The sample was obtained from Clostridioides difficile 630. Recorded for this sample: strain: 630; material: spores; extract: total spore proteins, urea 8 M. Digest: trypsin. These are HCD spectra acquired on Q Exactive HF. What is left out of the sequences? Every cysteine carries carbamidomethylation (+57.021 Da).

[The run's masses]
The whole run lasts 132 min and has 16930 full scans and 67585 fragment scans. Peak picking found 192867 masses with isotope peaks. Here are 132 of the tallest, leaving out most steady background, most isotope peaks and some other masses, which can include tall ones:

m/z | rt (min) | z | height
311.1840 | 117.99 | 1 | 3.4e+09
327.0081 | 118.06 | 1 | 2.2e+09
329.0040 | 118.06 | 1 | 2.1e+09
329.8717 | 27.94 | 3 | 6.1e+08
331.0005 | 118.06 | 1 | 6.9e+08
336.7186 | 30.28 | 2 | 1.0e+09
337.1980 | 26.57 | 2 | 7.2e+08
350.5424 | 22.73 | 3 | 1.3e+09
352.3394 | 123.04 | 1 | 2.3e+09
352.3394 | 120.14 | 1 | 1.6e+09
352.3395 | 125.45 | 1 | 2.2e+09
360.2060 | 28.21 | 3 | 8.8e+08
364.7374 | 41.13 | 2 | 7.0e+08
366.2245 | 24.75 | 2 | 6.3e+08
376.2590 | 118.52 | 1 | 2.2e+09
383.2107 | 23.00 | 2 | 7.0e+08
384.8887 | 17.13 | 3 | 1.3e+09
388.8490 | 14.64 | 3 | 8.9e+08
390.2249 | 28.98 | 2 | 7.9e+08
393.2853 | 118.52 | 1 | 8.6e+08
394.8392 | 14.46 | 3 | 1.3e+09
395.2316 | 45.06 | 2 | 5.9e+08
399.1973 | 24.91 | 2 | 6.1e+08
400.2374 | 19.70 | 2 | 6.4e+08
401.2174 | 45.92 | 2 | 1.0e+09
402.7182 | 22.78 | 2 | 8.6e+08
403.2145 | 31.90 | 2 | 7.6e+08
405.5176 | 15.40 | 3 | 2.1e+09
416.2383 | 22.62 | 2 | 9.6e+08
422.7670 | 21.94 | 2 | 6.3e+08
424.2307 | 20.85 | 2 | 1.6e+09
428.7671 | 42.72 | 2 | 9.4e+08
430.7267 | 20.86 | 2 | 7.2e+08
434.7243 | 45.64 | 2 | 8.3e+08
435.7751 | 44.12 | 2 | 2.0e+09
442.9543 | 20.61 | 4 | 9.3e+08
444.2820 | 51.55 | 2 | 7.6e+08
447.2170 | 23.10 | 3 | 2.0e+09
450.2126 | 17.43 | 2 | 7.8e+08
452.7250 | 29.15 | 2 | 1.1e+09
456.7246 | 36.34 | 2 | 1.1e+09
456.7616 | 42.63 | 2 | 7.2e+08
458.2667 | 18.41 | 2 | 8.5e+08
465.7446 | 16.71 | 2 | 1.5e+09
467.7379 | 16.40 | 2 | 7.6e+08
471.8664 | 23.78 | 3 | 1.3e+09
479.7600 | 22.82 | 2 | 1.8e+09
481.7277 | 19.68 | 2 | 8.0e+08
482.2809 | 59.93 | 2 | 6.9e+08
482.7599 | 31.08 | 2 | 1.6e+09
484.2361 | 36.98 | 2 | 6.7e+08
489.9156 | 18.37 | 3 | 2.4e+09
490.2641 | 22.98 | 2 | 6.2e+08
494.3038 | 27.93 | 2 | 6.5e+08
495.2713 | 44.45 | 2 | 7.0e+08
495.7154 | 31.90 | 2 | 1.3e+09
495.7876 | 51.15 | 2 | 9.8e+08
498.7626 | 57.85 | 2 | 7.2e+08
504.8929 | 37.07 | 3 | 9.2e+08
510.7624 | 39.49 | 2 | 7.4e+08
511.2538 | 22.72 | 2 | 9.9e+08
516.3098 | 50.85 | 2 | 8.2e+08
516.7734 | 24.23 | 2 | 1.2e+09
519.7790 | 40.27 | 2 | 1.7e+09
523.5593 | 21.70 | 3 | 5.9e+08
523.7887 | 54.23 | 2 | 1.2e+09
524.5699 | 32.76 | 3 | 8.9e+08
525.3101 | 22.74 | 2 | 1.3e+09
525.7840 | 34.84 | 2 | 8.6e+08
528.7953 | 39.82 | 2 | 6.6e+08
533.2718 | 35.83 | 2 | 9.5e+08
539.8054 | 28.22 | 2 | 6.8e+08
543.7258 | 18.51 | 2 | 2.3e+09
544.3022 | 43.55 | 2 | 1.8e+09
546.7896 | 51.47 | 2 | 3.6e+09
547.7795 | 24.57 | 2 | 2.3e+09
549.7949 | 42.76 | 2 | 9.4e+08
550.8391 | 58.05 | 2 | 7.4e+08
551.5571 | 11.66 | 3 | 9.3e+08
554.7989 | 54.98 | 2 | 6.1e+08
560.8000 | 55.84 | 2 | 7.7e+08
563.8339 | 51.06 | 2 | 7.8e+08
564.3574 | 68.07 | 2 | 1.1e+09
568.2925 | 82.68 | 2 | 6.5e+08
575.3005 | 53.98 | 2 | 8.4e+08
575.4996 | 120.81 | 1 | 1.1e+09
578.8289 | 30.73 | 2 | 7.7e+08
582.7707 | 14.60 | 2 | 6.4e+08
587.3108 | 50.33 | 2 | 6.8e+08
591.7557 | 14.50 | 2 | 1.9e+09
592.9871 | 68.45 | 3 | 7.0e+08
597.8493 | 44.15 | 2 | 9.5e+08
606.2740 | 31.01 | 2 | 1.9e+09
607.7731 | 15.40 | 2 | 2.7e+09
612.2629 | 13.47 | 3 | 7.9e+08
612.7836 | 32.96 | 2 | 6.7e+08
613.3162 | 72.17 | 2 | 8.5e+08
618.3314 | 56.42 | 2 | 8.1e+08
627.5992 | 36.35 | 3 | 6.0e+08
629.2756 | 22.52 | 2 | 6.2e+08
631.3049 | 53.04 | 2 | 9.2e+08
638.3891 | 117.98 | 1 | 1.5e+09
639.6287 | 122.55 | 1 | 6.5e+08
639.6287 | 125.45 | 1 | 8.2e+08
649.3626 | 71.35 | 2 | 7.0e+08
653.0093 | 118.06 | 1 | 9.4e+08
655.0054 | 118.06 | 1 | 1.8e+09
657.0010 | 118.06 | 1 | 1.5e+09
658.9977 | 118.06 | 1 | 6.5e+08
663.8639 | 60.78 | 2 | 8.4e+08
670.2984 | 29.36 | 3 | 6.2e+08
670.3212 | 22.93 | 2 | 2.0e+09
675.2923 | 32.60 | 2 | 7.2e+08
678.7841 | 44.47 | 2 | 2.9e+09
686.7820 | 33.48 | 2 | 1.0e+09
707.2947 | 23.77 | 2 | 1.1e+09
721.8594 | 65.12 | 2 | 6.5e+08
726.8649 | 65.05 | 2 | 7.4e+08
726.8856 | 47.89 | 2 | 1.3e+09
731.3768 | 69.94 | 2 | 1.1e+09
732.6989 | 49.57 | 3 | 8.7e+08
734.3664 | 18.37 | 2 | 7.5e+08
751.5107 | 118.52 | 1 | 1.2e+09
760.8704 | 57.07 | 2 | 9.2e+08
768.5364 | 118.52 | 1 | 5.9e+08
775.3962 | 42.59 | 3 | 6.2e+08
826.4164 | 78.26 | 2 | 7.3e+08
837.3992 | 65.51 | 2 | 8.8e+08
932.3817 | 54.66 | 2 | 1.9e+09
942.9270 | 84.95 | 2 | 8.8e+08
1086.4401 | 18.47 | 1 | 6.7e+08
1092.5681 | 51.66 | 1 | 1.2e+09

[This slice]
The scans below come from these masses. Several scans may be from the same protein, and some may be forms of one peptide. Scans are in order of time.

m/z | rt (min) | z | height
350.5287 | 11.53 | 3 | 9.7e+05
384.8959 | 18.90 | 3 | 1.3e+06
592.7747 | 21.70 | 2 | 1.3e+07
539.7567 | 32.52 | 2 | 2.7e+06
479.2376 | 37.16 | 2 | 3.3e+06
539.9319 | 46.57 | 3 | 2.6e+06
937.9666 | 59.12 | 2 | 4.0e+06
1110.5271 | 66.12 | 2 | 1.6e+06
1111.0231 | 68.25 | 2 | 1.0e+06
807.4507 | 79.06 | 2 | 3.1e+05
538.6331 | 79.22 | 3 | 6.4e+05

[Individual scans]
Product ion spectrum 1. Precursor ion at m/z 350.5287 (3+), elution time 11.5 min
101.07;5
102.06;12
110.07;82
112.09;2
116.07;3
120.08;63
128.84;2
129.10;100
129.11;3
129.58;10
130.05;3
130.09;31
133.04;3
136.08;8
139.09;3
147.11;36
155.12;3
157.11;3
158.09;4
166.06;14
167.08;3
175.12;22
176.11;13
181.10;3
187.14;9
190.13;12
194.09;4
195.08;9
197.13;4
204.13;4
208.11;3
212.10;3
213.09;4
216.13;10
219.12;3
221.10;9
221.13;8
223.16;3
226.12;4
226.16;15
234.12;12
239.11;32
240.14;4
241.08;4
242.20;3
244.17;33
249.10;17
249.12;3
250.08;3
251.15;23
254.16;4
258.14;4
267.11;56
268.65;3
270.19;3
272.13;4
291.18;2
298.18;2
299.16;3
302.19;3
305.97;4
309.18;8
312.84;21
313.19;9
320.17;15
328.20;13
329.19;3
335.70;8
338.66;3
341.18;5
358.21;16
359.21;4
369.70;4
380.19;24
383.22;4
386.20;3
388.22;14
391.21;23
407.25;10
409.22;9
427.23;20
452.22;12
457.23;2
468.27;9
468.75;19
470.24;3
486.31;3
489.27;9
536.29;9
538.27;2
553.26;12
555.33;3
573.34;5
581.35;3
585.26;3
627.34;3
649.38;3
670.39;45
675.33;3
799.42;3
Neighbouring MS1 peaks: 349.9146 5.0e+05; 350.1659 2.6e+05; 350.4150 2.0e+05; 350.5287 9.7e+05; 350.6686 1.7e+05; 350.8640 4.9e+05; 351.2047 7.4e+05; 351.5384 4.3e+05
Proposed sequence: IHEPSKNPK, probability 0.99
Source protein: Stage 0 sporulation protein A homolog (vanR, Q186H9)
Peaks accounted for: y1 +K = 147.11 | y2 +P = 244.17 | y3 +N = 358.21 | y4 +K = 486.31 | y5 +S = 573.34 | y6 +P = 670.39 | y6²⁺ = 335.70 | y8²⁺ +HE = 468.75 | y8³⁺ = 312.84 | b2 +IH = 251.15 | b3 +E = 380.19 | y1-H2O = 129.10 | y1-NH3 = 130.09 | y2-H2O = 226.16 | y3-NH3 = 341.18 | y5-H2O = 555.33 | y7-H2O²⁺ = 391.21 | a2 = 223.16 | int. PSK = 313.19 | int. PSKN = 427.23 | imm(E) = 102.06 | imm(H) = 110.07

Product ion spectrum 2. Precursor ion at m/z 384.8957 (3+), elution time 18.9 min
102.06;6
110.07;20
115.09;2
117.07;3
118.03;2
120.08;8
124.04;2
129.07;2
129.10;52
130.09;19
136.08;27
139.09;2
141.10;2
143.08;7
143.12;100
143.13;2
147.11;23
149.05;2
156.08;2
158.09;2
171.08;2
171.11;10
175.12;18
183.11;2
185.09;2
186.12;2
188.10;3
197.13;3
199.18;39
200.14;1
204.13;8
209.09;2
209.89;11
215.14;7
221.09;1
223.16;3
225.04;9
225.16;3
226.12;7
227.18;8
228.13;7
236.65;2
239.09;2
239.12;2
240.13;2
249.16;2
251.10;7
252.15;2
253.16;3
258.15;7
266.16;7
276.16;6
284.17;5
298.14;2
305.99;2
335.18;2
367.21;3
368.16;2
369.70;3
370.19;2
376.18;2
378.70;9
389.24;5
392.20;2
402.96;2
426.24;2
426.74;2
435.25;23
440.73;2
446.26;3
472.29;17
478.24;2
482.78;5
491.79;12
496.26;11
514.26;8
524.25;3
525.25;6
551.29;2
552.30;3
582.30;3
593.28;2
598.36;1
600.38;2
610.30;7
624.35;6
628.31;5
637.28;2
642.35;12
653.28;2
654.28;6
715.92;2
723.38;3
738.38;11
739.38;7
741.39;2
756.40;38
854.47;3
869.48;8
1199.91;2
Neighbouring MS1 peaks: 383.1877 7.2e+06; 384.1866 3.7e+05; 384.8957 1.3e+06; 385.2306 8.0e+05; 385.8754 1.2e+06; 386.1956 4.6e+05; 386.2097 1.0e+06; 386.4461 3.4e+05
Proposed sequence: GLIINKETHK, probability 0.99
Source protein: Stage 0 sporulation protein A homolog (vanR, Q186H9)
Peaks accounted for: y1 +K = 147.11 | y2 +H = 284.17 | y4 +ET = 514.26 | y5 +K = 642.35 | y6 +N = 756.40 | y6²⁺ = 378.70 | y7 +I = 869.48 | y7²⁺ = 435.25 | y8²⁺ +I = 491.79 | b2 +GL = 171.11 | y1-H2O = 129.10 | y1-NH3 = 130.09 | y2-H2O = 266.16 | y3-H2O = 367.21 | y4-H2O = 496.26 | y5-H2O = 624.35 | y6-H2O = 738.38 | y6-NH3 = 739.38 | y6-H2O²⁺ = 369.70 | y6-NH3²⁺ = 370.19 | y7-H2O²⁺ = 426.24 | y8-H2O²⁺ = 482.78 | a2 = 143.12 | int. LI-CO = 199.18 | int. IN-CO = 200.14 | int. LI = 227.18 | int. IN = 228.13 | int. KE-H2O = 240.13 | int. KE = 258.15 | int. ETH = 368.16 | imm(E) = 102.06 | imm(H) = 110.07 | y7-H2O²⁺ 13C = 426.74

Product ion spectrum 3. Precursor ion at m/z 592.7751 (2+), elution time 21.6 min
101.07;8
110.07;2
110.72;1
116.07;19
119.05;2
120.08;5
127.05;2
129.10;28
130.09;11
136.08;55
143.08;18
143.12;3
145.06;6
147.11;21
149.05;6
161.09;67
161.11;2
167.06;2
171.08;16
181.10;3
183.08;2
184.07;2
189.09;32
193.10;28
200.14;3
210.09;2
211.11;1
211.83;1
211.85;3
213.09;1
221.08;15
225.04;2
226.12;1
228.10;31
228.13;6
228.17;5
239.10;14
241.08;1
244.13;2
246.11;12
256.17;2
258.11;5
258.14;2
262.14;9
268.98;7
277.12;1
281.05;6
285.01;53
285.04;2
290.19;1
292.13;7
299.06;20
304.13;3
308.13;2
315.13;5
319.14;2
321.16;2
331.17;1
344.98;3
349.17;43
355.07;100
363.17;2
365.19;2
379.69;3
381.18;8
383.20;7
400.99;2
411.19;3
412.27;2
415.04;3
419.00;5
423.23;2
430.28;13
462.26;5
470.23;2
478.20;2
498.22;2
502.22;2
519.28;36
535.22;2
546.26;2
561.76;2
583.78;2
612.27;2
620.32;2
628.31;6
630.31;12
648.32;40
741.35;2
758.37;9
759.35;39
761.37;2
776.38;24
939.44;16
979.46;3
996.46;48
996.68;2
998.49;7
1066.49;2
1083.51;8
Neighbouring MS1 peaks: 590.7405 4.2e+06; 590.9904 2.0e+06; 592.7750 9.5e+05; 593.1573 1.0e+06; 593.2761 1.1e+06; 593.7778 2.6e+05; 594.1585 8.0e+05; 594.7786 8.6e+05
Proposed sequence: TSGYQEGISDK, probability 0.99
Source protein: Membrane protein (CD630_34580, Q180V6)
Peaks accounted for: y1 +K = 147.11 | y2 +D = 262.14 | y3 +S = 349.17 | y4 +I = 462.26 | y5 +G = 519.28 | y6 +E = 648.32 | y7 +Q = 776.38 | y8 +Y = 939.44 | y8²⁺ = 470.23 | y9 +G = 996.46 | b2 +TS = 189.09 | b3 +G = 246.11 | y1-H2O = 129.10 | y1-NH3 = 130.09 | y2-H2O = 244.13 | y6-H2O = 630.31 | y7-H2O = 758.37 | y7-NH3 = 759.35 | y7-H2O²⁺ = 379.69 | b2-H2O = 171.08 | b3-H2O = 228.10 | a2 = 161.09 | int. SG-H2O = 127.05 | int. SG = 145.06 | int. QE = 258.11 | int. GIS = 258.14 | int. YQ = 292.13 | int. SGY = 308.13 | int. QEG = 315.13 | int. GYQE = 478.20 | imm(Q) = 101.07 | imm(Y) = 136.08

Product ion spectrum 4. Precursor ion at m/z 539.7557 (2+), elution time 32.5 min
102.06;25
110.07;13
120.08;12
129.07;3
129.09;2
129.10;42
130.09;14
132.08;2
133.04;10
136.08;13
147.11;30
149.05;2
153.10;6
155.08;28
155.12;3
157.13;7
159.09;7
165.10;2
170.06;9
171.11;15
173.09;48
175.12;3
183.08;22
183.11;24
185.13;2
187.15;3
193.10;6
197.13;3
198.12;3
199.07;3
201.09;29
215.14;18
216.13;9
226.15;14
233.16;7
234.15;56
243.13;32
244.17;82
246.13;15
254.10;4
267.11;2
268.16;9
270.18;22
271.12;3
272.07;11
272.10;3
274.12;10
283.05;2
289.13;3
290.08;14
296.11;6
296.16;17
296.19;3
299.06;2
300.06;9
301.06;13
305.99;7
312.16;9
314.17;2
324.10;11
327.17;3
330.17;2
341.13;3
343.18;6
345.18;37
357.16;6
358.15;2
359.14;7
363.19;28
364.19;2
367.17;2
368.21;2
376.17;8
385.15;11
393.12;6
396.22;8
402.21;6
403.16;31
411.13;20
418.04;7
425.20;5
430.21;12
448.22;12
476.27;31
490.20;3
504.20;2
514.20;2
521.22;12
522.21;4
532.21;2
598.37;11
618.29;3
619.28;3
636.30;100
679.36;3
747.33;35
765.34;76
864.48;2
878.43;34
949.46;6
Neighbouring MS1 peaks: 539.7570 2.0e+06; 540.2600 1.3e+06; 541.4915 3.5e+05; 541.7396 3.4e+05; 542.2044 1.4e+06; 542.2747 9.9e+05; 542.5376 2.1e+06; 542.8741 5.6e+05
Proposed sequence: EALECIESK, probability 0.99
Source protein: Stage 0 sporulation protein A homolog (vanR, Q186H9)
Peaks accounted for: y1 +K = 147.11 | y2 +S = 234.15 | y3 +E = 363.19 | y4 +I = 476.27 | y5 +C = 636.30 | y6 +E = 765.34 | y7 +L = 878.43 | y8 +A = 949.46 | b2 +EA = 201.09 | b3 +L = 314.17 | y1-H2O = 129.10 | y1-NH3 = 130.09 | y2-H2O = 216.13 | y3-H2O = 345.18 | y5-H2O = 618.29 | y5-NH3 = 619.28 | y6-H2O = 747.33 | b2-H2O = 183.08 | b3-H2O = 296.16 | a1 = 102.06 | a2 = 173.09 | int. AL-CO = 157.13 | int. AL = 185.13 | int. LE-CO = 215.14 | int. LE = 243.13 | int. CI-CO = 246.13 | int. EC-H2O = 272.07 | int. CI = 274.12 | int. EC = 290.08 | int. IES-H2O = 312.16 | int. IES = 330.17 | int. LEC-H2O = 385.15 | int. LEC = 403.16 | int. CIES = 490.20 | int. ECIE = 532.21 | imm(C(cam)) = 133.04

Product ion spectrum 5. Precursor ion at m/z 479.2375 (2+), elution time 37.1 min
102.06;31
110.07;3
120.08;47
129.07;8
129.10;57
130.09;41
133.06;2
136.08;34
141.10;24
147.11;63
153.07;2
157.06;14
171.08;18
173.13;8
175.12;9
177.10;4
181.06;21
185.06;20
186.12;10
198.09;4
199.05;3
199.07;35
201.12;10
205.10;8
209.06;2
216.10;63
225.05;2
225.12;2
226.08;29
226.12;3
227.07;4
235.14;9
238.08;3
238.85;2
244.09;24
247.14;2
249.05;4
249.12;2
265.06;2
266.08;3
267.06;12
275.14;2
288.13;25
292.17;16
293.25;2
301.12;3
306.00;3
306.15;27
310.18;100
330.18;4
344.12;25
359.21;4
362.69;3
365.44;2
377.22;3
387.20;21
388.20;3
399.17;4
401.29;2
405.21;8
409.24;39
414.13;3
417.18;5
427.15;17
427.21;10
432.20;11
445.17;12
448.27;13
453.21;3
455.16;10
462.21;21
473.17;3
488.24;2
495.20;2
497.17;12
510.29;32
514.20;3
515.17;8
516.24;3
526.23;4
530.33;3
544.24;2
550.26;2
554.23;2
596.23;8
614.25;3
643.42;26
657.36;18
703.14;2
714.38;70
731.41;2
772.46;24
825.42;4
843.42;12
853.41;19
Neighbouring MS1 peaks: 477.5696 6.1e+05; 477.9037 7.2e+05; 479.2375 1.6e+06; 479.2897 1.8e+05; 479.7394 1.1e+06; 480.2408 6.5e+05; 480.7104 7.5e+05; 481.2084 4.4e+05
Proposed sequence: NEGFTVYK, probability 0.99
Source protein: Stage 0 sporulation protein A homolog (vanR, Q186H9)
Peaks accounted for: y1 +K = 147.11 | y2 +Y = 310.18 | y3 +V = 409.24 | y4 +T = 510.29 | y5 +F = 657.36 | y6 +G = 714.38 | y7 +E = 843.42 | b2 +NE = 244.09 | b3 +G = 301.12 | y1-H2O = 129.10 | y1-NH3 = 130.09 | y2-H2O = 292.17 | y7-H2O = 825.42 | b2-H2O = 226.08 | b2-NH3 = 227.07 | a2 = 216.10 | int. TV-CO = 173.13 | int. GF-CO = 177.10 | int. TV = 201.12 | int. GF = 205.10 | int. FT = 249.12 | int. GFT-H2O = 288.13 | int. GFT = 306.15 | int. GFTV = 405.21 | imm(E) = 102.06 | imm(F) = 120.08 | imm(Y) = 136.08

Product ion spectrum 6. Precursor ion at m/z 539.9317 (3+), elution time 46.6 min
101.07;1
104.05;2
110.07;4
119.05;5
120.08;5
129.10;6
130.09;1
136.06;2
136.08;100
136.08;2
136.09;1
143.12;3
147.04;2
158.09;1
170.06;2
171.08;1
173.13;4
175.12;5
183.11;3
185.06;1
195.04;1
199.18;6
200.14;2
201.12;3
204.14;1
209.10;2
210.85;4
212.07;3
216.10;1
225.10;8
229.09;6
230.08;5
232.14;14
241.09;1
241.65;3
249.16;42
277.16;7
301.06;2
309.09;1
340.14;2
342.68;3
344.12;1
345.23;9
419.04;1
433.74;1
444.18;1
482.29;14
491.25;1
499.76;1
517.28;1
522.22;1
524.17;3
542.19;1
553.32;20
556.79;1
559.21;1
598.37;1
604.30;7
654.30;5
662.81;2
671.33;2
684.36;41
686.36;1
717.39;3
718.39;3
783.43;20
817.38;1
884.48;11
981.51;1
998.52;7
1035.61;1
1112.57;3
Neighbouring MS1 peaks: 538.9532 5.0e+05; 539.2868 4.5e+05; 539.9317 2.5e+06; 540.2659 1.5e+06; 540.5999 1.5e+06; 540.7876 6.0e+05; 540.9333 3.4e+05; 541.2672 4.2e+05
Proposed sequence: YLDNNNTVMAHIGR, probability 0.99
Source protein: Stage 0 sporulation protein A homolog (vanR, Q186H9)
Peaks accounted for: y1 +R = 175.12 | y2 +G = 232.14 | y3 +I = 345.23 | y4 +H = 482.29 | y4²⁺ = 241.65 | y5 +A = 553.32 | y6 +M = 684.36 | y6²⁺ = 342.68 | y7 +V = 783.43 | y8 +T = 884.48 | y9 +N = 998.52 | y9²⁺ = 499.76 | y10 +N = 1112.57 | y10²⁺ = 556.79 | y12²⁺ +DN = 671.33 | b2 +YL = 277.16 | y1-NH3 = 158.09 | y8-H2O²⁺ = 433.74 | y9-NH3²⁺ = 491.25 | y12-NH3²⁺ = 662.81 | a2 = 249.16 | int. TV-CO = 173.13 | int. TV-H2O = 183.11 | int. TV = 201.12 | int. AH = 209.10 | int. NT = 216.10 | int. NN = 229.09 | int. DN = 230.08 | int. MAH = 340.14 | int. DNN = 344.12 | imm(M) = 104.05 | imm(H) = 110.07 | imm(Y) = 136.08

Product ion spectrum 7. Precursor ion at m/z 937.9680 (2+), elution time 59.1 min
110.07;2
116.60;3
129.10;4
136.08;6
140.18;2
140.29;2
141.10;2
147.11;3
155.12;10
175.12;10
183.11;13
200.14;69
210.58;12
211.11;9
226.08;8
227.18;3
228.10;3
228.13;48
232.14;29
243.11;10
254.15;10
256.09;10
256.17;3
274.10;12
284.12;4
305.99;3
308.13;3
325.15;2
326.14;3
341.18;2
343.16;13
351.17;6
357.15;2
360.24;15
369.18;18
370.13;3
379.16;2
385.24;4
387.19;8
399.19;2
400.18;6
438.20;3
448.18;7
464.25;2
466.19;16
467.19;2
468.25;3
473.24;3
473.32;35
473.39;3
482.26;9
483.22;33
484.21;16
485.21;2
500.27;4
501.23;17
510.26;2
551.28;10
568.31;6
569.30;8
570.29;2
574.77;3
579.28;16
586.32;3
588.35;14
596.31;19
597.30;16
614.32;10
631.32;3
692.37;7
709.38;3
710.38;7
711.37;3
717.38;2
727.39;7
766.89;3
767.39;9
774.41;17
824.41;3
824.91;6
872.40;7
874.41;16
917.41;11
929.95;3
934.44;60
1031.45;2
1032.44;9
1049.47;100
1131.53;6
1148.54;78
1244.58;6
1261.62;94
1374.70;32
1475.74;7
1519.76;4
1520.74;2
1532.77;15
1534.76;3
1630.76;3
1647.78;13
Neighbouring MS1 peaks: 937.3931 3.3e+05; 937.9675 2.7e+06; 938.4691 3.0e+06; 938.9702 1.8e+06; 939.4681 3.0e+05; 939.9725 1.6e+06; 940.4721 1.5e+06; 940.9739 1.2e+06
Proposed sequence: no confident match

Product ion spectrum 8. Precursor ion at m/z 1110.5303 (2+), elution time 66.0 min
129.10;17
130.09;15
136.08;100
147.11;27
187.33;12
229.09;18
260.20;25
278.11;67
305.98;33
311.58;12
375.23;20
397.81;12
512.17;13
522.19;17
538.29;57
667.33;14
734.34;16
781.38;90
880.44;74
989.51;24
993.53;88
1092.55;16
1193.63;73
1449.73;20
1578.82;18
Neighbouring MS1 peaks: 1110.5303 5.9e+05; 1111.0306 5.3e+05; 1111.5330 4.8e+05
Proposed sequence: YNNSYEQQSIIVNEYDIK, probability 0.99
Source protein: Stage 0 sporulation protein A homolog (vanR, Q186H9)
Peaks accounted for: y1 +K = 147.11 | y2 +I = 260.20 | y3 +D = 375.23 | y4 +Y = 538.29 | y5 +E = 667.33 | y6 +N = 781.38 | y7 +V = 880.44 | y8 +I = 993.53 | y10 +SI = 1193.63 | y13 +EQQ = 1578.82 | b2 +YN = 278.11 | y1-H2O = 129.10 | y1-NH3 = 130.09 | int. NN = 229.09 | int. NEYD = 522.19 | imm(Y) = 136.08

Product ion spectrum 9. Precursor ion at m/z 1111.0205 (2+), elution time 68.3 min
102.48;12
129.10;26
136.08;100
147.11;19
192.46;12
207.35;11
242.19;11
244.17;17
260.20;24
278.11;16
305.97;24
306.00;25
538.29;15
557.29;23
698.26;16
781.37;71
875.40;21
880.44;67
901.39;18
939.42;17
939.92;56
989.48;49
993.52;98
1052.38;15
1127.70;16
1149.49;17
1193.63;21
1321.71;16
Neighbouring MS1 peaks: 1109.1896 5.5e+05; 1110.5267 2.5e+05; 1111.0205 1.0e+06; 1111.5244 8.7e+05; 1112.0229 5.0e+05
Compared with scan 8, the neutral mass is about 0.98 Da heavier. Recurring here: that scan's b2, y1, y2, y6, y7, y8 and y10.
Proposed sequence: YNN[Deamidated]SYEQQSIIVNEYDIK, probability 0.55; YNNSYEQQSIIVNEYDIK picked at isotope +1, probability 0.15; YNNSYEQ[Deamidated]QSIIVNEYDIK, probability 0.15
The 1 Da shift has two readings: isotope or deamidation.
Source protein: Stage 0 sporulation protein A homolog (vanR, Q186H9)
Peaks accounted for (top candidate): y1 +K = 147.11 | y2 +I = 260.20 | y6 = 781.37 | y7 +V = 880.44 | y8 +I = 993.52 | y10 +SI = 1193.63 | y11 +Q = 1321.71 | b2 +YN = 278.11 | y1-H2O = 129.10 | y2-H2O = 242.19 | imm(Y) = 136.08

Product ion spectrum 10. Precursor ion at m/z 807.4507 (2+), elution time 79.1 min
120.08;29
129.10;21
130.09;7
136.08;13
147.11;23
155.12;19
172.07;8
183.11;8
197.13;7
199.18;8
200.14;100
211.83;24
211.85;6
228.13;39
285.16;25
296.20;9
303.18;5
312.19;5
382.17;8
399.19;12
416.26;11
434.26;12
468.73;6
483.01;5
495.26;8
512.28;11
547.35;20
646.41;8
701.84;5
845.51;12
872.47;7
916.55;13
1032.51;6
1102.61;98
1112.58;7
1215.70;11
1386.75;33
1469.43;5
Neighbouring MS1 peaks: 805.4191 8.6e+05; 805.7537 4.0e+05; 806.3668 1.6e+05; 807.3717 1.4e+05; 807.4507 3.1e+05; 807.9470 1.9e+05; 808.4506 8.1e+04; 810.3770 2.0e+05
Proposed sequence: NIGNIGEAAQVLSTVK, probability 0.90
Source protein: Membrane protein (CD630_34580, Q180V6)
Peaks accounted for: y1 +K = 147.11 | y4 +STV = 434.26 | y5 +L = 547.35 | y6 +V = 646.41 | y8 +AQ = 845.51 | y9 +A = 916.55 | y11 +GE = 1102.61 | y12 +I = 1215.70 | y14 +GN = 1386.75 | b2 +NI = 228.13 | b3 +G = 285.16 | b4 +N = 399.19 | b5 +I = 512.28 | y1-H2O = 129.10 | y1-NH3 = 130.09 | b4-NH3 = 382.17 | b5-NH3 = 495.26 | a2 = 200.14 | int. GN = 172.07

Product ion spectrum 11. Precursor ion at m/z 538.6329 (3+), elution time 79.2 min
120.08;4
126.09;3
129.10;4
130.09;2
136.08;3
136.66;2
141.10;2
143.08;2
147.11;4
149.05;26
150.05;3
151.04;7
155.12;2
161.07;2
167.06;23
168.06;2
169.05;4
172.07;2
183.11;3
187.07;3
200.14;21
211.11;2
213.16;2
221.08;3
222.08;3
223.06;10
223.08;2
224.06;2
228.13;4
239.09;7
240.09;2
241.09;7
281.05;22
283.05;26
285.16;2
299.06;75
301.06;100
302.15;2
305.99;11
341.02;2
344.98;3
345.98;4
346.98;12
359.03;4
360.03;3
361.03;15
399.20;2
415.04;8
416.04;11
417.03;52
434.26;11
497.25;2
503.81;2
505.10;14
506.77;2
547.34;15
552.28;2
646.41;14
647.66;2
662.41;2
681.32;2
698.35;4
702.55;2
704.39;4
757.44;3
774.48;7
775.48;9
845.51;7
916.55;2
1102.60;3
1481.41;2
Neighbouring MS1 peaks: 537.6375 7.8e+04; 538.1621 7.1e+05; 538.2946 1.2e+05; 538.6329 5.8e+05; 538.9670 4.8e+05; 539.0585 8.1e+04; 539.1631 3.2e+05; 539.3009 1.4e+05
The same neutral mass as scan 10, at another charge and at about the same time. Recurring here: that scan's b4, y1, y4, y5, y6, y8, y9 and y11.
Proposed sequence: NIGNIGEAAQVLSTVK, probability 0.99
Source protein: Membrane protein (CD630_34580, Q180V6)
Peaks accounted for: y1 +K = 147.11 | y4 +STV = 434.26 | y5 +L = 547.34 | y6 +V = 646.41 | y7 +Q = 774.48 | y8 +A = 845.51 | y9 +A = 916.55 | y11 +GE = 1102.60 | b2 +NI = 228.13 | b3 +G = 285.16 | b4 +N = 399.20 | b7 +IGE = 698.35 | y1-H2O = 129.10 | y1-NH3 = 130.09 | y7-NH3 = 757.44 | b2-NH3 = 211.11 | b6-NH3 = 552.28 | b7-NH3 = 681.32 | a2 = 200.14

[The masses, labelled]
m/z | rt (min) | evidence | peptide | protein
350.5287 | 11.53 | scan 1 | IHEPSKNPK | vanR
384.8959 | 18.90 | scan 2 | GLIINKETHK | vanR
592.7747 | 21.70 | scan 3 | TSGYQEGISDK | Membrane protein (Q180V6)
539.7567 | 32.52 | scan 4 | EALECIESK | vanR
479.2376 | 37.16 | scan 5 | NEGFTVYK | vanR
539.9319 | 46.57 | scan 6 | YLDNNNTVMAHIGR | vanR
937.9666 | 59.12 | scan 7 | unknown | -
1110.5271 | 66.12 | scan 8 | YNNSYEQQSIIVNEYDIK | vanR
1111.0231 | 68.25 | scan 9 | YNN[Deamidated]SYEQQSIIVNEYDIK (uncertain) | vanR
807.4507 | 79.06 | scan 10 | NIGNIGEAAQVLSTVK | Membrane protein (Q180V6)
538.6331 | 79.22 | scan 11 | NIGNIGEAAQVLSTVK | Membrane protein (Q180V6)

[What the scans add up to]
- Scans 1, 2, 4, 5, 6, 8 and 9: 6 peptides of Stage 0 sporulation protein A homolog (vanR, Q186H9). These scans cover residues 24-31, 37-45, 123-150, 193-206 and 211-219 of its 233 residues.
- Scans 3, 10 and 11: 2 peptides of Membrane protein (CD630_34580, Q180V6). These scans cover residues 168-183 and 354-364 of its 364 residues.